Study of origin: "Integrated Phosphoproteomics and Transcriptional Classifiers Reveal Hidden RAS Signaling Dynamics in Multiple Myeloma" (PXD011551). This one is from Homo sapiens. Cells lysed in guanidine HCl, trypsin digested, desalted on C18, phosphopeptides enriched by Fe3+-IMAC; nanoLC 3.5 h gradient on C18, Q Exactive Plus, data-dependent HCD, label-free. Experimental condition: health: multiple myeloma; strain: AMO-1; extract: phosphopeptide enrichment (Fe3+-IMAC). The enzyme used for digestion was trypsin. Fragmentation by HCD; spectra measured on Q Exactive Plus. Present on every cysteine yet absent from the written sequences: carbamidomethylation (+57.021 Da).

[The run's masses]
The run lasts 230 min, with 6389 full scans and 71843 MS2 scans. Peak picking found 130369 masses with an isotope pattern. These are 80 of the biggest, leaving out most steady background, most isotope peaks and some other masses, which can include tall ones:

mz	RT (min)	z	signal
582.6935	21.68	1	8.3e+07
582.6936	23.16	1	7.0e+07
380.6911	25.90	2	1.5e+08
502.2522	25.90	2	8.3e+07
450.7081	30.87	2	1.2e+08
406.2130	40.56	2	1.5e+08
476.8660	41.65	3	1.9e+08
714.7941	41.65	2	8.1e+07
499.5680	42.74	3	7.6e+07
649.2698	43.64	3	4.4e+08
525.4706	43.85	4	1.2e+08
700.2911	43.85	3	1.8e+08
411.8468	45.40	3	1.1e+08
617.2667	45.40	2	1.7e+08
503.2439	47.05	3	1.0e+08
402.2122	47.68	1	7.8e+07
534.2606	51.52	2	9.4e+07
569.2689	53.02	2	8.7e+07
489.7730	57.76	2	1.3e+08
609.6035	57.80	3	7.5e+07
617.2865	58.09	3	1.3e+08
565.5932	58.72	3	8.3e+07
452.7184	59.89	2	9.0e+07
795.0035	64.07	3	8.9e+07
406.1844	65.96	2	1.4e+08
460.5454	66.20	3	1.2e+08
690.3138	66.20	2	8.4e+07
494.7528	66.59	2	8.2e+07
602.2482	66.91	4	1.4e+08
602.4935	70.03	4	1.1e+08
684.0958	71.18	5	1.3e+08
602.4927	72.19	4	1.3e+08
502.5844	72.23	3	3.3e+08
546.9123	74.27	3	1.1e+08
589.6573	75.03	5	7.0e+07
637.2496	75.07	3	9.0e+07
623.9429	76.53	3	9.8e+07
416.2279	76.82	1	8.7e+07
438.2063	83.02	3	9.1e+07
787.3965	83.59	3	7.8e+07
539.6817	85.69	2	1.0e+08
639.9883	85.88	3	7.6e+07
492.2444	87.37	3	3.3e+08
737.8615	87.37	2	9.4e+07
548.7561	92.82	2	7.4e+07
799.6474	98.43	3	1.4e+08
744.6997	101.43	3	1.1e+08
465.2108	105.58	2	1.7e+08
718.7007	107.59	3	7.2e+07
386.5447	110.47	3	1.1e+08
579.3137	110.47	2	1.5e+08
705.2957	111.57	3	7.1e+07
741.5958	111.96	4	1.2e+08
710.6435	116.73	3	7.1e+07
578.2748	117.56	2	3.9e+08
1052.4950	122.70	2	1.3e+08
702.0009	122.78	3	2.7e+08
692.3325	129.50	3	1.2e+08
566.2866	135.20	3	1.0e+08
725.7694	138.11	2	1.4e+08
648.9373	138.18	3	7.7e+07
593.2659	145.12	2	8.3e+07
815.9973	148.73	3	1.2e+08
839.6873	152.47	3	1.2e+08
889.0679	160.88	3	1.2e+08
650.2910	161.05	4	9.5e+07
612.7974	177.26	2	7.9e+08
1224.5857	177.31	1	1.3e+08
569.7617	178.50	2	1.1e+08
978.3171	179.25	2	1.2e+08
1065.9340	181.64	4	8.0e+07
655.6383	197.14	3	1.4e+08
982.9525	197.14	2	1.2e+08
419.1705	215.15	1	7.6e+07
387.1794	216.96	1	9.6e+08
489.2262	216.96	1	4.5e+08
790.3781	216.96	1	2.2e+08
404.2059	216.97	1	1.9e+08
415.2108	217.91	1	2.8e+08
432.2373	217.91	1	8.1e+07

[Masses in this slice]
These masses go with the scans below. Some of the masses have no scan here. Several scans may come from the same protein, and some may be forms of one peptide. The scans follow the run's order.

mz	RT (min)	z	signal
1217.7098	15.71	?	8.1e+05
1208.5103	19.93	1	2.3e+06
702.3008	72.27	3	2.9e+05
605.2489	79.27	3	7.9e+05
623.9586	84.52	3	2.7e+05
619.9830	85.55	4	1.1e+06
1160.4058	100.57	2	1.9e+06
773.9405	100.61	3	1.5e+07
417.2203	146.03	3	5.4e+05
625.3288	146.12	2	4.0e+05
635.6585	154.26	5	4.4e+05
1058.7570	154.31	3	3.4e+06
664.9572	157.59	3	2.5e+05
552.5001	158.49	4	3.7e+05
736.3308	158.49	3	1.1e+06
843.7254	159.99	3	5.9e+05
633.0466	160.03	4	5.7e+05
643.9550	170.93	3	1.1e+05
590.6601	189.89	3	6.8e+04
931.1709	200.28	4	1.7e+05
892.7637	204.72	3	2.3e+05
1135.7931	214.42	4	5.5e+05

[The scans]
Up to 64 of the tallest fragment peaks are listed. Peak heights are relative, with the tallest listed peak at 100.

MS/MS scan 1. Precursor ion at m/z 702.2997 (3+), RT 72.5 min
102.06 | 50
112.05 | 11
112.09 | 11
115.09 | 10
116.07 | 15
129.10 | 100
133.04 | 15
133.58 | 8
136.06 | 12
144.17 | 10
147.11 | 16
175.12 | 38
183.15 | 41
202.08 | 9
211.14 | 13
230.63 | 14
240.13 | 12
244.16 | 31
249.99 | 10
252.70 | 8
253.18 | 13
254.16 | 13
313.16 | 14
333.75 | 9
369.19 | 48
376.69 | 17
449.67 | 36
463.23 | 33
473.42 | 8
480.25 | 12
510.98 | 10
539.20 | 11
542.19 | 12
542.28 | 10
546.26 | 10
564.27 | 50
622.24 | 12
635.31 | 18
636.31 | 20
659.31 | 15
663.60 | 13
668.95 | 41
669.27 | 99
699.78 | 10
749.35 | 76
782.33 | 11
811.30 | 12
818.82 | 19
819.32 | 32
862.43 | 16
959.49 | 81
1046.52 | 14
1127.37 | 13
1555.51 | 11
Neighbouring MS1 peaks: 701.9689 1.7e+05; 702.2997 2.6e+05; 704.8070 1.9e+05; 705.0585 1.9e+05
Peptide candidates: {"RS[Phospho]SGATGNSCSPLNATSGSGR picked at isotope +1": "50%", "RSS[Phospho]GATGNSCSPLNATSGSGR picked at isotope +1": "45%"}
Annotated peaks for the first candidate: 175.12 = y1 | 463.23 = y5 | 564.27 = y6 | 635.31 = y7 | 749.35 = y8 | 862.43 = y9 | 959.49 = y10 | 480.25 = y10^2 | 1046.52 = y11 | 539.20 = b5 | 811.30 = b8 | 449.67 = b9^2 | 546.26 = y6-H2O | 313.16 = b3-H3PO4 | 622.24 = b6-H2O | 669.27 = b13-H2O^2 | 183.15 = int. PL-CO | 202.08 = int. NS | 211.14 = int. PL | 112.09 = immonium R-NH3 | 133.04 = immonium C(cam)

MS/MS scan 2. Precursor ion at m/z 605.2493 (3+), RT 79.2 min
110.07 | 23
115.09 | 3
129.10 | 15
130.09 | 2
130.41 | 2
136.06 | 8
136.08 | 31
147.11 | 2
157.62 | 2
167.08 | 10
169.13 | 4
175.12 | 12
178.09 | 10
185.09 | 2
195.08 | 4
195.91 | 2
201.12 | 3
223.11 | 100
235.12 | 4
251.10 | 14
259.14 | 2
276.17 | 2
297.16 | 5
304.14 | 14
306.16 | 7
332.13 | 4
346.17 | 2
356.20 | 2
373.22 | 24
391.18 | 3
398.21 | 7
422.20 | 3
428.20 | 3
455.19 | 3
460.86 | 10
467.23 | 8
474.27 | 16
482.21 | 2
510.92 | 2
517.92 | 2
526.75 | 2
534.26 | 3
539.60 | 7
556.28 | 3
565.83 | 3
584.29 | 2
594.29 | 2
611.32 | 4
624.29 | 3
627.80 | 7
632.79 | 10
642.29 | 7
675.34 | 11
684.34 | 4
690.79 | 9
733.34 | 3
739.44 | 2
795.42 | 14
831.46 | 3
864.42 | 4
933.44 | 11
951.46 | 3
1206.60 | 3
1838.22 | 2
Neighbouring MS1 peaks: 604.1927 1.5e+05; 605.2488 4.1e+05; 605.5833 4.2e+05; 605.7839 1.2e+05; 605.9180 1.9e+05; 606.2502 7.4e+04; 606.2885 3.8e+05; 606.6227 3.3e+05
Peptide candidates: {"SYIS[Phospho]PHSS[Phospho]PSHTPTR": "90%", "SYIS[Phospho]PHS[Phospho]SPSHTPTR": "10%"}
Annotated peaks for the first candidate: 175.12 = y1 | 276.17 = y2 | 373.22 = y3 | 474.27 = y4 | 611.32 = y5 | 306.16 = y5^2 | 795.42 = y7 | 398.21 = y7^2 | 642.29 = y11^2 | 251.10 = b2 | 259.14 = y2-NH3 | 356.20 = y3-NH3 | 594.29 = y5-NH3 | 297.16 = y5-H2O^2 | 864.42 = y8-H3PO4 | 951.46 = y9-H3PO4 | 733.34 = y13-H3PO4^2 | 346.17 = b3-H2O | 223.11 = a2 | 167.08 = int. PS-H2O | 185.09 = int. PS | 235.12 = int. PH | 110.07 = immonium H | 136.08 = immonium Y

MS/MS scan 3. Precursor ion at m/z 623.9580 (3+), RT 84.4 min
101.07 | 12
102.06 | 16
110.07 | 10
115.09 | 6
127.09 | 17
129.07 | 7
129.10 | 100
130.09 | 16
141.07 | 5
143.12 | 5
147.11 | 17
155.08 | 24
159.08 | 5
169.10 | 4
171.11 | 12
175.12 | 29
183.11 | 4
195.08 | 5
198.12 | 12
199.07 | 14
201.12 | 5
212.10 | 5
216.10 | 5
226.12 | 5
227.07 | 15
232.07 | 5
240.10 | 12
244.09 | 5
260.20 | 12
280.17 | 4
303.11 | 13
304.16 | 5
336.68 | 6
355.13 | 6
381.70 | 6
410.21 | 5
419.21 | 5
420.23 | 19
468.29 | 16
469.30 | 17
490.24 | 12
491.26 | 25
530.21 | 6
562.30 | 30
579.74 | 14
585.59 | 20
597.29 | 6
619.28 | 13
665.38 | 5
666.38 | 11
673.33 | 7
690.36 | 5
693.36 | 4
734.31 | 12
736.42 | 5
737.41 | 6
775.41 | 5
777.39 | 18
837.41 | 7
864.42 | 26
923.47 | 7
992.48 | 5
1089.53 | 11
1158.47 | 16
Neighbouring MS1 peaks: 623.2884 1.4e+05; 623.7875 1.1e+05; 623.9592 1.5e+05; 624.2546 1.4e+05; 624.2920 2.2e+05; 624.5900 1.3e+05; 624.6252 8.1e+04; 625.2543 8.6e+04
Peptide candidates: {"KS[Phospho]PLGGGGGSGASSQAACLK": "85%", "KSPLGGGGGS[Phospho]GASSQAACLK": "10%"}
Annotated peaks for the first candidate: 147.11 = y1 | 260.20 = y2 | 420.23 = y3 | 491.26 = y4 | 562.30 = y5 | 690.36 = y6 | 777.39 = y7 | 864.42 = y8 | 992.48 = y10 | 597.29 = y13^2 | 129.10 = y1-H2O | 130.09 = y1-NH3 | 673.33 = y6-NH3 | 198.12 = b2-H3PO4 | 693.36 = b9-H3PO4 | 837.41 = b11-H3PO4 | 419.21 = b11-H3PO4^2 | 216.10 = int. SGA | 303.11 = int. AAC | 101.07 = immonium Q

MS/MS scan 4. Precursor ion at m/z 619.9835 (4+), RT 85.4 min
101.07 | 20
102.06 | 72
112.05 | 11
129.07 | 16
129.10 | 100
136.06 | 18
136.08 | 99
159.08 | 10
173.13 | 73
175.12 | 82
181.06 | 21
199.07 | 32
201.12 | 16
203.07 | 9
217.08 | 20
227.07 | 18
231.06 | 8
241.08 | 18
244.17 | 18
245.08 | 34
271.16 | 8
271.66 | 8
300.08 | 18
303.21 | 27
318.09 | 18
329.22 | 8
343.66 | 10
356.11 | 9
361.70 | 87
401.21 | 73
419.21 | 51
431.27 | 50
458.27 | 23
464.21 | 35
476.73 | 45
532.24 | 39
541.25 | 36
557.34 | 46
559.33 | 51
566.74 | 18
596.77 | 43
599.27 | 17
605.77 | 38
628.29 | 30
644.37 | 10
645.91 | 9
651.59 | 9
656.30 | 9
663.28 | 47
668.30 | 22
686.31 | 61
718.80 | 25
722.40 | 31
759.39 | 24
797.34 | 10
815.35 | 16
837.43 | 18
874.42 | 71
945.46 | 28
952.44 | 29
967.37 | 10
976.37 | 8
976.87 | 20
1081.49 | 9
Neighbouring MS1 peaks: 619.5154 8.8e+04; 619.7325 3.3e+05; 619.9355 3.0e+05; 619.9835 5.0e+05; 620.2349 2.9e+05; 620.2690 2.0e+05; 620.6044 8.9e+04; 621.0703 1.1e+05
Peptide candidates: {"KSLDS[Phospho]DES[Phospho]EDEEDDYQQKR picked at isotope +1": "70%", "KS[Phospho]LDSDES[Phospho]EDEEDDYQQKR picked at isotope +1": "25%"}
Annotated peaks for the first candidate: 175.12 = y1 | 303.21 = y2 | 431.27 = y3 | 559.33 = y4 | 722.40 = y5 | 361.70 = y5^2 | 837.43 = y6 | 419.21 = y6^2 | 952.44 = y7 | 476.73 = y7^2 | 1081.49 = y8 | 541.25 = y8^2 | 605.77 = y9^2 | 663.28 = y10^2 | 329.22 = b3 | 271.66 = y4-NH3^2 | 532.24 = y8-H2O^2 | 596.77 = y9-H2O^2 | 718.80 = y11-H2O^2 | 628.29 = b6-H3PO4 | 173.13 = int. SL-CO | 201.12 = int. SL | 203.07 = int. DD-CO | 217.08 = int. DE-CO | 227.07 = int. DE-H2O | 231.06 = int. DD | 245.08 = int. DE | 101.07 = immonium Q | 102.06 = immonium E | 136.08 = immonium Y

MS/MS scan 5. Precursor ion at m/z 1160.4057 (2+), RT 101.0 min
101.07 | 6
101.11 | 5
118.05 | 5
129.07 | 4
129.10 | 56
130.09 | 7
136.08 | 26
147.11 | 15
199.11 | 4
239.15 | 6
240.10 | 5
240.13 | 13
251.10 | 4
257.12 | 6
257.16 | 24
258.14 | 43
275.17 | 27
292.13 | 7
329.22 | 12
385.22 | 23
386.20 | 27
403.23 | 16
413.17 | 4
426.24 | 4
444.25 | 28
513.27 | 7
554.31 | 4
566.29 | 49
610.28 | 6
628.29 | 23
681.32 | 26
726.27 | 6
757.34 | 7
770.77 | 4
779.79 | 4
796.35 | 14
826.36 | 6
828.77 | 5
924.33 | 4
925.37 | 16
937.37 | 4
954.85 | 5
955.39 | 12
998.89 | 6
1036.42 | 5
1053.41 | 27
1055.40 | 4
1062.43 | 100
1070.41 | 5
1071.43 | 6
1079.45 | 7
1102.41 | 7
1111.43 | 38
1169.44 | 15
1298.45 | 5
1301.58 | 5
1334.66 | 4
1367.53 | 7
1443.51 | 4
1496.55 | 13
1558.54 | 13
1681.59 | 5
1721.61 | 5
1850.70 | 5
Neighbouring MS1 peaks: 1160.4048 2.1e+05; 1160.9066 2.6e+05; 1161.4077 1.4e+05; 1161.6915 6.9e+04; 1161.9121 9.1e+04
Peptide candidates: {"KSLDS[Phospho]DES[Phospho]EDEEDDYQQK": "99%"}
Annotated peaks: 147.11 = y1 | 275.17 = y2 | 403.23 = y3 | 566.29 = y4 | 681.32 = y5 | 796.35 = y6 | 925.37 = y7 | 1169.44 = y9 | 329.22 = b3 | 444.25 = b4 | 726.27 = b6 | 129.10 = y1-H2O | 130.09 = y1-NH3 | 257.16 = y2-H2O | 258.14 = y2-NH3 | 385.22 = y3-H2O | 386.20 = y3-NH3 | 1036.42 = y8-H2O | 1367.53 = y11-H3PO4 | 1496.55 = y12-H3PO4 | 199.11 = b2-NH3 | 426.24 = b4-H2O | 513.27 = b5-H3PO4 | 628.29 = b6-H3PO4 | 757.34 = b7-H3PO4 | 924.33 = b8-H3PO4 | 828.77 = b14-H3PO4^2 | 101.11 = a1 | 1111.43 = prec-H3PO4^2 | 257.12 = int. QQ | 292.13 = int. YQ | 101.07 = immonium Q | 136.08 = immonium Y

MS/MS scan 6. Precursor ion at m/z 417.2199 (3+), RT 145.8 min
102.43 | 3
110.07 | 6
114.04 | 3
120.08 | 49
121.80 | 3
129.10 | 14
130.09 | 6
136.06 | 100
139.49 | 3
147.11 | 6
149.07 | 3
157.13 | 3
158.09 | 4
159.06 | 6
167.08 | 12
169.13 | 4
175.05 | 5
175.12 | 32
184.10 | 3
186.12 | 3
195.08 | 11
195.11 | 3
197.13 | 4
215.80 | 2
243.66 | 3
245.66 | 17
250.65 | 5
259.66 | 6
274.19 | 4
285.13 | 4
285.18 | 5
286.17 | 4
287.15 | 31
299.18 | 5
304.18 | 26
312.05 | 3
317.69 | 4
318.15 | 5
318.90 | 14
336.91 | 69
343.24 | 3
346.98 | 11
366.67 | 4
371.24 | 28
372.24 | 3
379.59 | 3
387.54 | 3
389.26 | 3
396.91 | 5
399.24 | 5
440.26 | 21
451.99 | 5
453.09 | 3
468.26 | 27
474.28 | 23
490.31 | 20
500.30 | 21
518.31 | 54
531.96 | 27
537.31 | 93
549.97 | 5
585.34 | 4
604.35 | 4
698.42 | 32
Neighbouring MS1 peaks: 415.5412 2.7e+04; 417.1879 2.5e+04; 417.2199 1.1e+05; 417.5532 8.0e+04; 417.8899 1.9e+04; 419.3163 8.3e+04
Peptide candidates: {"FRLTPPS[Phospho]PVR": "99%"}
Annotated peaks: 175.12 = y1 | 274.19 = y2 | 371.24 = y3 | 186.12 = y3^2 | 318.15 = y5^2 | 366.67 = y6^2 | 304.18 = b2 | 518.31 = b4 | 259.66 = b4^2 | 158.09 = y1-NH3 | 440.26 = y4-H3PO4 | 537.31 = y5-H3PO4 | 317.69 = y6-H3PO4^2 | 287.15 = b2-NH3 | 500.30 = b4-H2O | 250.65 = b4-H2O^2 | 299.18 = b5-H2O^2 | 389.26 = a3 | 490.31 = a4 | 169.13 = int. PV-CO | 195.11 = int. PP | 197.13 = int. PV | 120.08 = immonium F

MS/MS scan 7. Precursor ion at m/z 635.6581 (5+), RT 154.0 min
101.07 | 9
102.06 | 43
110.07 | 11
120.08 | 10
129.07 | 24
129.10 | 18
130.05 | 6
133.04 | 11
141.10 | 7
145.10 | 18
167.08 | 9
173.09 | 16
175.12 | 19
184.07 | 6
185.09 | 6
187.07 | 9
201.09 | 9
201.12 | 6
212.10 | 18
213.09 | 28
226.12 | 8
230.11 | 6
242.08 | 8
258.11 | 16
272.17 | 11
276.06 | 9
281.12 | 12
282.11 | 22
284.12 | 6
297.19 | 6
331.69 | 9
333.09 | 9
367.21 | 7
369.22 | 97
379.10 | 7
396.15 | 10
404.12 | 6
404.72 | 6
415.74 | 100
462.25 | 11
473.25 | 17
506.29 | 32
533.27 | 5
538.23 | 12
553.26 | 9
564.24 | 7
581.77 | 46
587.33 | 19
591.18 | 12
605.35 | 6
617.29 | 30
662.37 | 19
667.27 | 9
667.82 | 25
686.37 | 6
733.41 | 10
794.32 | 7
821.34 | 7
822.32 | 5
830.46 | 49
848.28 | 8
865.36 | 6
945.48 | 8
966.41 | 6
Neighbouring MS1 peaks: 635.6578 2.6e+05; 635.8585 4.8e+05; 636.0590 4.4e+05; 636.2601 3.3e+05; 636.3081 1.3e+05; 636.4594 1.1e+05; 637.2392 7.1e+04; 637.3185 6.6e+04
Peptide candidates: {"AGEPNS[Phospho]PDAEEANS[Phospho]PDVTAGCDPAGVHPPR": "98%"}
Annotated peaks: 175.12 = y1 | 272.17 = y2 | 369.22 = y3 | 506.29 = y4 | 605.35 = y5 | 662.37 = y6 | 331.69 = y6^2 | 733.41 = y7 | 367.21 = y7^2 | 830.46 = y8 | 415.74 = y8^2 | 473.25 = y9^2 | 553.26 = y10^2 | 581.77 = y11^2 | 617.29 = y12^2 | 667.82 = y13^2 | 129.07 = b2 | 258.11 = b3 | 848.28 = b8 | 538.23 = b6-H3PO4 | 821.34 = b9-H3PO4 | 101.07 = a2 | 230.11 = a3 | 794.32 = prec^4 | 145.10 = int. TA-CO | 173.09 = int. TA | 185.09 = int. PD-CO | 187.07 = int. GE | 201.09 = int. AE | 201.12 = int. VT | 212.10 = int. PN | 213.09 = int. PD | 226.12 = int. PAG | 276.06 = int. CD | 284.12 = int. GEP | 333.09 = int. GCD | 379.10 = int. PNS[Phospho] | 404.12 = int. AGCD | 462.25 = int. PAGVH | 591.18 = int. PNS[Phospho]PD | 102.06 = immonium E | 110.07 = immonium H | 133.04 = immonium C(cam)

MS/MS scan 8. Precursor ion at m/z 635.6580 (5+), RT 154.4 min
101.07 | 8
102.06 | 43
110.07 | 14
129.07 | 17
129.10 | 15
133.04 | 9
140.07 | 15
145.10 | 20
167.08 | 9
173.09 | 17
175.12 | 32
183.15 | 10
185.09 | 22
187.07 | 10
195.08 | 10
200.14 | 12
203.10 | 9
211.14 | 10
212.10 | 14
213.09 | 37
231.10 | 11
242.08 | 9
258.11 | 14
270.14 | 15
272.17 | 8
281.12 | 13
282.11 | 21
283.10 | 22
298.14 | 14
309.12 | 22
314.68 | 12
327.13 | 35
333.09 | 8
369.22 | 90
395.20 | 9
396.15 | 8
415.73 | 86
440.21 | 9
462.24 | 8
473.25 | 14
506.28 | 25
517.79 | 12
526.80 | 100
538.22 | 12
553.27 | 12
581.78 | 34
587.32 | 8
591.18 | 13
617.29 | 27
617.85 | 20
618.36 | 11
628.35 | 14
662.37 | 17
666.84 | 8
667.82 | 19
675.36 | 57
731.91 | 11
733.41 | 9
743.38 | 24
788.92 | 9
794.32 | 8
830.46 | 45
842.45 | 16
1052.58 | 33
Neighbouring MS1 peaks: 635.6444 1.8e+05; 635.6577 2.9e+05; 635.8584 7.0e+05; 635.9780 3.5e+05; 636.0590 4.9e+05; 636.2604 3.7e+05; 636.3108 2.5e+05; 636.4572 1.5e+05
Same precursor as scan 7 and at about the same time. Recurring here: scan 7's y7, y8, y8^2, y9^2, y10^2, y11^2, y12^2 and y13^2.
Peptide candidates: {"AGEPNS[Phospho]PDAEEANS[Phospho]PDVTAGCDPAGVHPPR": "98%"}
Annotated peaks: 175.12 = y1 | 272.17 = y2 | 369.22 = y3 | 506.28 = y4 | 662.37 = y6 | 733.41 = y7 | 830.46 = y8 | 415.73 = y8^2 | 473.25 = y9^2 | 553.27 = y10^2 | 581.78 = y11^2 | 617.29 = y12^2 | 667.82 = y13^2 | 129.07 = b2 | 258.11 = b3 | 538.22 = b6-H3PO4 | 101.07 = a2 | 794.32 = prec^4 | 333.09 = int. GCD | 462.24 = int. PAGVH | 591.18 = int. PNS[Phospho]PD | 102.06 = immonium E | 110.07 = immonium H | 133.04 = immonium C(cam)

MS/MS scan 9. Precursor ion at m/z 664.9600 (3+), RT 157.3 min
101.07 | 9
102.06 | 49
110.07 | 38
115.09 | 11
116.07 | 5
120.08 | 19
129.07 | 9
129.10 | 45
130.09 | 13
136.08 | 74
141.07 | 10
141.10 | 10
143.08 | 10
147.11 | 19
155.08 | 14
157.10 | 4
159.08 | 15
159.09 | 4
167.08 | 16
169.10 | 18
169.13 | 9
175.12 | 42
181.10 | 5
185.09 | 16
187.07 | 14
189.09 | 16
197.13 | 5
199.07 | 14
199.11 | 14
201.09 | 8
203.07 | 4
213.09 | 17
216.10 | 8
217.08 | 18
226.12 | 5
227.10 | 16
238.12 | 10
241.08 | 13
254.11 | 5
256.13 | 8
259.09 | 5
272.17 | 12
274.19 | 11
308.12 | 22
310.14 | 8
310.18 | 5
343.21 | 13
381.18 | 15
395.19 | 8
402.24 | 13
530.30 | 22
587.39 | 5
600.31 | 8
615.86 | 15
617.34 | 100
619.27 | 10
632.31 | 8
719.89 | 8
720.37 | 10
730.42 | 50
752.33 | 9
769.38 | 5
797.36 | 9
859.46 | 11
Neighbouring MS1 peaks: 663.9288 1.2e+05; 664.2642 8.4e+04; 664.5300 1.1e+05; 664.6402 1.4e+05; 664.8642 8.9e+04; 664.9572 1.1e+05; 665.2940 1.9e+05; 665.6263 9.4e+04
Peptide candidates: {"SGYIS[Phospho]ESENSEISQQVR": "45%", "SGYISESENS[Phospho]EISQQVR": "25%", "SGYISES[Phospho]ENSEISQQVR": "25%"}
Annotated peaks for the first candidate: 175.12 = y1 | 274.19 = y2 | 402.24 = y3 | 530.30 = y4 | 617.34 = y5 | 730.42 = y6 | 859.46 = y7 | 308.12 = b3 | 600.31 = y5-NH3 | 619.27 = b6-H3PO4 | 101.07 = immonium Q | 102.06 = immonium E | 136.08 = immonium Y

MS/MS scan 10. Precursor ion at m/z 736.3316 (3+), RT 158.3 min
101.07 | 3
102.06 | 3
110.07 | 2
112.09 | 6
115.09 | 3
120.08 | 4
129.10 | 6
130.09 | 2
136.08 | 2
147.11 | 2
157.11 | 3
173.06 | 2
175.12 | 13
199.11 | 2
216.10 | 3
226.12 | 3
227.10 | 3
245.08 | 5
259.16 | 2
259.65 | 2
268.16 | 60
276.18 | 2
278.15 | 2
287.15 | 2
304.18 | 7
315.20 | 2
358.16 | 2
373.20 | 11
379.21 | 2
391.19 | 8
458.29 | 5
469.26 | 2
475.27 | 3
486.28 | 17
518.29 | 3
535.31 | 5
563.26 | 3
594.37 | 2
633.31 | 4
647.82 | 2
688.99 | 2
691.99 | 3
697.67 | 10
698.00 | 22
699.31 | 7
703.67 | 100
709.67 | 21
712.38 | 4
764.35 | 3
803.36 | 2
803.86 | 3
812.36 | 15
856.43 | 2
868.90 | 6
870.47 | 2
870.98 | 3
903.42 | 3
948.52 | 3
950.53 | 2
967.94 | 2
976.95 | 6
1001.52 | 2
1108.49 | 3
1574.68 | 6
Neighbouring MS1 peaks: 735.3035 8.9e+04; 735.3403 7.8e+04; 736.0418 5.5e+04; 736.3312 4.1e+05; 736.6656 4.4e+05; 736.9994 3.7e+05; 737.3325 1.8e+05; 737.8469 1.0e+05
Peptide candidates: {"RFS[Phospho]IPESGQGGTEMDGFRR": "99%"}
Annotated peaks: 175.12 = y1 | 535.31 = y4 | 268.16 = y4^2 | 391.19 = y6^2 | 563.26 = y10^2 | 699.31 = y13^2 | 812.36 = y15^2 | 868.90 = y16^2 | 304.18 = b2 | 157.11 = y1-H2O | 518.29 = y4-NH3 | 259.65 = y4-NH3^2 | 633.31 = y5-NH3 | 764.35 = y6-NH3 | 1108.49 = y10-NH3 | 803.36 = y15-H2O^2 | 803.86 = y15-NH3^2 | 903.42 = y17-H3PO4^2 | 976.95 = y18-H3PO4^2 | 287.15 = b2-NH3 | 373.20 = b3-H3PO4 | 486.28 = b4-H3PO4 | 712.38 = b6-H3PO4 | 856.43 = b8-H3PO4 | 1574.68 = b15-H3PO4 | 967.94 = b18-H3PO4^2 | 276.18 = a2 | 703.67 = prec-H3PO4^3 | 173.06 = int. DG | 199.11 = int. PE-CO | 216.10 = int. GGT | 227.10 = int. PE | 101.07 = immonium Q | 102.06 = immonium E | 112.09 = immonium R-NH3 | 120.08 = immonium F

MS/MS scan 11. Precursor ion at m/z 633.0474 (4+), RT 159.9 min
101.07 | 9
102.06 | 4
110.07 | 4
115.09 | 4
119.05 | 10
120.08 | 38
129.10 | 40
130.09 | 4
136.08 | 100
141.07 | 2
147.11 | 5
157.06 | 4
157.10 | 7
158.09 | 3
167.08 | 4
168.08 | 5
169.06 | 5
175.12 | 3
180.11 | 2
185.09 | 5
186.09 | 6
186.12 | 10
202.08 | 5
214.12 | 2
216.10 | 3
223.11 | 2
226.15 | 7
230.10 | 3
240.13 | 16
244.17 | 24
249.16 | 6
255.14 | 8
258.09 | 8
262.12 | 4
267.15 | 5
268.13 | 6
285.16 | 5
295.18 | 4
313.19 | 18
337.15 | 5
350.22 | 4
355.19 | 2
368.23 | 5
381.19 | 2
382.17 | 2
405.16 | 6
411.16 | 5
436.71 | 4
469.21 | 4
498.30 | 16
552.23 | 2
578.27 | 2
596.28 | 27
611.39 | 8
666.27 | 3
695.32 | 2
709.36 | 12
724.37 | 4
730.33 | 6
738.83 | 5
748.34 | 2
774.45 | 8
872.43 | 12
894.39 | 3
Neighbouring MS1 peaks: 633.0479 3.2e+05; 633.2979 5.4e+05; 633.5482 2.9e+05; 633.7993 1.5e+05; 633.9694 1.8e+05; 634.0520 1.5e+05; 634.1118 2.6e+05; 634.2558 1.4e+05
Peptide candidates: {"QGVNSQKPCFFNSYYIGKS[Phospho]PK": "90%"}
Annotated peaks: 147.11 = y1 | 244.17 = y2 | 411.16 = y3 | 596.28 = y5 | 709.36 = y6 | 355.19 = y6^2 | 872.43 = y7 | 436.71 = y7^2 | 894.39 = y14^2 | 186.09 = b2 | 285.16 = b3 | 129.10 = y1-H2O | 130.09 = y1-NH3 | 226.15 = y2-H2O | 313.19 = y3-H3PO4 | 157.10 = y3-H3PO4^2 | 498.30 = y5-H3PO4 | 578.27 = y5-H2O | 611.39 = y6-H3PO4 | 774.45 = y7-H3PO4 | 168.08 = b2-H2O | 169.06 = b2-NH3 | 267.15 = b3-H2O | 268.13 = b3-NH3 | 381.19 = b4-H2O | 382.17 = b4-NH3 | 469.21 = b5-NH3 | 724.37 = b7-H2O | 695.32 = b12-H2O^2 | 738.83 = b13-H2O^2 | 101.07 = a1 | 158.09 = a2 | 186.12 = int. GK | 202.08 = int. NS | 214.12 = int. VN | 216.10 = int. SQ | 230.10 = int. PC-CO | 258.09 = int. PC | 262.12 = int. FN | 405.16 = int. PCF | 552.23 = int. PCFF | 666.27 = int. PCFFN | 120.08 = immonium F | 136.08 = immonium Y

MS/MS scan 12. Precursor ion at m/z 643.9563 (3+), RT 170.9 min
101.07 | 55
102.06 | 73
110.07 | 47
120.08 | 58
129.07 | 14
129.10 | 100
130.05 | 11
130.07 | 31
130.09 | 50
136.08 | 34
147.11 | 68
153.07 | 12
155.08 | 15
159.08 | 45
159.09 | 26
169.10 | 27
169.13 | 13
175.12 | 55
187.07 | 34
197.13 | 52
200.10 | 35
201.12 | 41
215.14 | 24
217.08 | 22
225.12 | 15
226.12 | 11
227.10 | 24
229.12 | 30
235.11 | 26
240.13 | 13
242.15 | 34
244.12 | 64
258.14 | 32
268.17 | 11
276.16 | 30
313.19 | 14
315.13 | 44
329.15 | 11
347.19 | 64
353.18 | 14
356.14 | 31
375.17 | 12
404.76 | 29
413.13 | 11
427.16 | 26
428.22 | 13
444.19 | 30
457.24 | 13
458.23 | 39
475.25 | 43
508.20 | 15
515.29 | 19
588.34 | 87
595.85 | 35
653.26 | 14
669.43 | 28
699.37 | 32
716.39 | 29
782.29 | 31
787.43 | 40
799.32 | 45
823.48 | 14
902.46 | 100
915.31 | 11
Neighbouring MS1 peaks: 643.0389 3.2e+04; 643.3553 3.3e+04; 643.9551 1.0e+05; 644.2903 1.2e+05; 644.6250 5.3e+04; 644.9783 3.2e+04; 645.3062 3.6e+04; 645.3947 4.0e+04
Peptide candidates: {"QYTS[Phospho]PEEIDAQLQAEK": "80%", "QYT[Phospho]SPEEIDAQLQAEK": "15%", "QY[Phospho]TSPEEIDAQLQAEK": "5%"}
Annotated peaks for the first candidate: 147.11 = y1 | 276.16 = y2 | 347.19 = y3 | 475.25 = y4 | 588.34 = y5 | 716.39 = y6 | 787.43 = y7 | 902.46 = y8 | 915.31 = b7 | 129.10 = y1-H2O | 130.09 = y1-NH3 | 258.14 = y2-H2O | 130.07 = y2-NH3^2 | 457.24 = y4-H2O | 458.23 = y4-NH3 | 699.37 = y6-NH3 | 375.17 = b3-H2O | 101.07 = a1 | 313.19 = int. AQL | 315.13 = int. DAQ | 329.15 = int. QAE | 356.14 = int. PEE | 428.22 = int. IDAQ | 102.06 = immonium E | 136.08 = immonium Y

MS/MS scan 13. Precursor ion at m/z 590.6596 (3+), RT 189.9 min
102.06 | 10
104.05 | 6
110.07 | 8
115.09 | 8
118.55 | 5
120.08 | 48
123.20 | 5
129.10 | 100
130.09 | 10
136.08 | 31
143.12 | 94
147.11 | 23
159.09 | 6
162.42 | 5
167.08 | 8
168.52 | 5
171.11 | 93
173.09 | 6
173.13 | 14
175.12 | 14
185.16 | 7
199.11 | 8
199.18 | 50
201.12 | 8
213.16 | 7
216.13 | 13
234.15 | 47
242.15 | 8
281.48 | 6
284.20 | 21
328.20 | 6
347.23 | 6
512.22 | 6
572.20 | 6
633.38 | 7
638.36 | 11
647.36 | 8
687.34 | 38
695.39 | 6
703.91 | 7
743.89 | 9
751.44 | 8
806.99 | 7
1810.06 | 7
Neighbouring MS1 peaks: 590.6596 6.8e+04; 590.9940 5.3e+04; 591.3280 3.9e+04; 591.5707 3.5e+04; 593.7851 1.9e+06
Peptide candidates: {"AVLIASTRS[Phospho]PISFLSK": "45%", "AVLIASTRSPIS[Phospho]FLSK": "30%", "AVLIAS[Phospho]TRSPISFLSK": "10%"}
Annotated peaks for the first candidate: 147.11 = y1 | 234.15 = y2 | 347.23 = y3 | 687.34 = y12^2 | 743.89 = y13^2 | 171.11 = b2 | 284.20 = b3 | 129.10 = y1-H2O | 130.09 = y1-NH3 | 216.13 = y2-H2O | 638.36 = y12-H3PO4^2 | 751.44 = y14-H3PO4^2 | 143.12 = a2 | 173.13 = int. IS-CO | 185.16 = int. VL-CO | 201.12 = int. IS | 213.16 = int. VL | 120.08 = immonium F

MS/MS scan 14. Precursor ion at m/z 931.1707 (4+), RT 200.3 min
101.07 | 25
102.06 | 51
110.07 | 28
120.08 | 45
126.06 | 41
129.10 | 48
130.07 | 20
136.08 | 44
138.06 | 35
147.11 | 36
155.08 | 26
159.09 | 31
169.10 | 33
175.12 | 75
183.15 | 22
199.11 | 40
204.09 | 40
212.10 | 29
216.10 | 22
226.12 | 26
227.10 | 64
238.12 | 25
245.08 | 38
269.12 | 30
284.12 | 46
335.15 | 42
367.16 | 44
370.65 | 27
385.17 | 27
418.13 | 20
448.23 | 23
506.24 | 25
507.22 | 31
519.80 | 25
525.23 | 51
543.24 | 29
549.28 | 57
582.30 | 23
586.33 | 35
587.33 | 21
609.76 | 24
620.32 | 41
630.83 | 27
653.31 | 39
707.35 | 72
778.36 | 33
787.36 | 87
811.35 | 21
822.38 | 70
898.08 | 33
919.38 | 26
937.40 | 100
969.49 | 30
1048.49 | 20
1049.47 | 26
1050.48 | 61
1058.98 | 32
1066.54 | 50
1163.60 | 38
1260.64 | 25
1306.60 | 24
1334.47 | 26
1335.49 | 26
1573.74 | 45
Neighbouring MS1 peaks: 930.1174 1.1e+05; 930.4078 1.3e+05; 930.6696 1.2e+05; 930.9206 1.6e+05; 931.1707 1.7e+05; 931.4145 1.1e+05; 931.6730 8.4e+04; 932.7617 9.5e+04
Peptide candidates: unassigned

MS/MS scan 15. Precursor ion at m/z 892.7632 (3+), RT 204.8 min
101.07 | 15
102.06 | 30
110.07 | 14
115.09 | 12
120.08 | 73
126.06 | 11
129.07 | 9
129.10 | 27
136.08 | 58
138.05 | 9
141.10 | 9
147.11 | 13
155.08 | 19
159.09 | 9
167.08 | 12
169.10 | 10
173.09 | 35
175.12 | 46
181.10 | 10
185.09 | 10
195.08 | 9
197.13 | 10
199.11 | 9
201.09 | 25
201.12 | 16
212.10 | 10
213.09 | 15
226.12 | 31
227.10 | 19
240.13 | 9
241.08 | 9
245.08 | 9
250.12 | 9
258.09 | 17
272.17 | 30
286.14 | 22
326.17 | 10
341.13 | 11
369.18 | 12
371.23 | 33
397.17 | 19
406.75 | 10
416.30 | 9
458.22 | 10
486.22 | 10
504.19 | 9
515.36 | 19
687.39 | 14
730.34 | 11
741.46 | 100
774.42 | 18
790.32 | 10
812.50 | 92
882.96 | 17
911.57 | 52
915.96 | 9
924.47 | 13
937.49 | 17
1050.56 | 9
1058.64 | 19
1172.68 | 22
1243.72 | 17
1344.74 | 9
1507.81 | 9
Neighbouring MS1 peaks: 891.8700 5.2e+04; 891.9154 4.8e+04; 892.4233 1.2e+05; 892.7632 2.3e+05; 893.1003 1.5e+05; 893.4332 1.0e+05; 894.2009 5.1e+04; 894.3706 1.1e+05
Peptide candidates: none found

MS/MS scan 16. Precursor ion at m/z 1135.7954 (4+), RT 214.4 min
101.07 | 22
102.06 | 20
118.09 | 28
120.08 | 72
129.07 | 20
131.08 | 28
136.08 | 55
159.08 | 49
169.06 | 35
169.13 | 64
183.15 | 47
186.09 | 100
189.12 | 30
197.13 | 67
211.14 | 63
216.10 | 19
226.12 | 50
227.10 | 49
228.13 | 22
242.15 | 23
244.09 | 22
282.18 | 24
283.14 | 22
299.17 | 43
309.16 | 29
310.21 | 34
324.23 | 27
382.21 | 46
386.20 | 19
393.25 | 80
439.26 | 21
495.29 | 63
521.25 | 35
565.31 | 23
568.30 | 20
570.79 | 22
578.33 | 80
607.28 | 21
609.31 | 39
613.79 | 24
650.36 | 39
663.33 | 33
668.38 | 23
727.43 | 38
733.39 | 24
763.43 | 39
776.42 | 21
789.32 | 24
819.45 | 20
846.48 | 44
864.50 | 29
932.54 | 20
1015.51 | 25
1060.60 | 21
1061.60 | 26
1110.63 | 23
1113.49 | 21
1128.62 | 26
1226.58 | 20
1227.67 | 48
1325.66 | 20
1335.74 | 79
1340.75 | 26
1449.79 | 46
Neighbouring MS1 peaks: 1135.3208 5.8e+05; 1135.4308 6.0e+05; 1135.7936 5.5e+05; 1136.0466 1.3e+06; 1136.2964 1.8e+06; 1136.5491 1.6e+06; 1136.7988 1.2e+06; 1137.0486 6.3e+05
Peptide candidates: {"GQPVLT[Phospho]PPDQLVIANIDQSDFEGFS[Phospho]YVNPQFVHPILQSAV": "40%", "GQPVLT[Phospho]PPDQLVIANIDQS[Phospho]DFEGFSYVNPQFVHPILQSAV": "35%", "GQPVLT[Phospho]PPDQLVIANIDQSDFEGFSY[Phospho]VNPQFVHPILQSAV": "10%"}
Annotated peaks for the first candidate: 118.09 = y1 | 189.12 = y2 | 727.43 = y7 | 864.50 = y8 | 1110.63 = y10 | 1335.74 = y12 | 668.38 = y12^2 | 1449.79 = y13 | 186.09 = b2 | 283.14 = b3 | 382.21 = b4 | 495.29 = b5 | 1113.49 = b10 | 1226.58 = b11 | 1325.66 = b12 | 386.20 = y4-H2O | 846.48 = y8-H2O | 169.06 = b2-NH3 | 578.33 = b6-H3PO4 | 1015.51 = b10-H3PO4 | 1128.62 = b11-H3PO4 | 1227.67 = b12-H3PO4 | 1340.75 = b13-H3PO4 | 131.08 = int. SA-CO | 159.08 = int. SA | 169.13 = int. PV-CO | 183.15 = int. PI-CO | 197.13 = int. PV | 211.14 = int. PI | 216.10 = int. QS | 226.12 = int. QP | 228.13 = int. NI | 242.15 = int. QL | 244.09 = int. DQ | 299.17 = int. IAN | 310.21 = int. PVL | 324.23 = int. PIL | 609.31 = int. PQFVH | 101.07 = immonium Q | 102.06 = immonium E | 120.08 = immonium F | 136.08 = immonium Y

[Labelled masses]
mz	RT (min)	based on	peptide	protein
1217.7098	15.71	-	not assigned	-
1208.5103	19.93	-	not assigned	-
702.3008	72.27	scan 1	RS[Phospho]SGATGNSCSPLNATSGSGR picked at isotope +1 (site uncertain)	SPICE1
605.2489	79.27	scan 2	SYIS[Phospho]PHSS[Phospho]PSHTPTR (site uncertain)	ATG2B
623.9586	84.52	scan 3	KS[Phospho]PLGGGGGSGASSQAACLK (site uncertain)	MSL1
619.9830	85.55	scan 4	KSLDS[Phospho]DES[Phospho]EDEEDDYQQKR picked at isotope +1 (site uncertain)	PDAP1
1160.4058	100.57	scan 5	KSLDS[Phospho]DES[Phospho]EDEEDDYQQK	PDAP1
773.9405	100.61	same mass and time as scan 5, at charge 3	KSLDS[Phospho]DES[Phospho]EDEEDDYQQK	PDAP1
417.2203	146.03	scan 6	FRLTPPS[Phospho]PVR	PPP1R35
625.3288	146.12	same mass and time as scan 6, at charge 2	FRLTPPS[Phospho]PVR	PPP1R35
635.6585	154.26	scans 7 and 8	AGEPNS[Phospho]PDAEEANS[Phospho]PDVTAGCDPAGVHPPR	NSUN2
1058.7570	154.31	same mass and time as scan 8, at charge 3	AGEPNS[Phospho]PDAEEANS[Phospho]PDVTAGCDPAGVHPPR	NSUN2
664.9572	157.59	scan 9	SGYIS[Phospho]ESENSEISQQVR (site uncertain)	ATAD5
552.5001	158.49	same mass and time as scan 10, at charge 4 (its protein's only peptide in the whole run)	RFS[Phospho]IPESGQGGTEMDGFRR	RIPK3 (rests on one peptide)
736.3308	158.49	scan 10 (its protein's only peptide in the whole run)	RFS[Phospho]IPESGQGGTEMDGFRR	RIPK3 (rests on one peptide)
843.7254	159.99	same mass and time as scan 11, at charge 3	QGVNSQKPCFFNSYYIGKS[Phospho]PK	ATAD5
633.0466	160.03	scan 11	QGVNSQKPCFFNSYYIGKS[Phospho]PK	ATAD5
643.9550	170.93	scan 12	QYTS[Phospho]PEEIDAQLQAEK (site uncertain)	PDAP1
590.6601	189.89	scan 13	AVLIASTRS[Phospho]PISFLSK (site uncertain)	MICAL3
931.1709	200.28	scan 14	not assigned	-
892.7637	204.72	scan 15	not assigned	-
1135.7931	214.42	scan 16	GQPVLT[Phospho]PPDQLVIANIDQSDFEGFS[Phospho]YVNPQFVHPILQSAV (site uncertain)	PRKCA

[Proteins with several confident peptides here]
- Scans 4, 5 and 12: 3 peptides of 28 kDa heat- and acid-stable phosphoprotein (PDAP1, Q13442). These scans cover residues 16-31 and 56-74 of its 181 residues.
- Scans 9 and 11: 2 peptides of ATPase family AAA domain-containing protein 5 (ATAD5, Q96QE3). These scans cover residues 302-318 and 1183-1203 of its 1844 residues.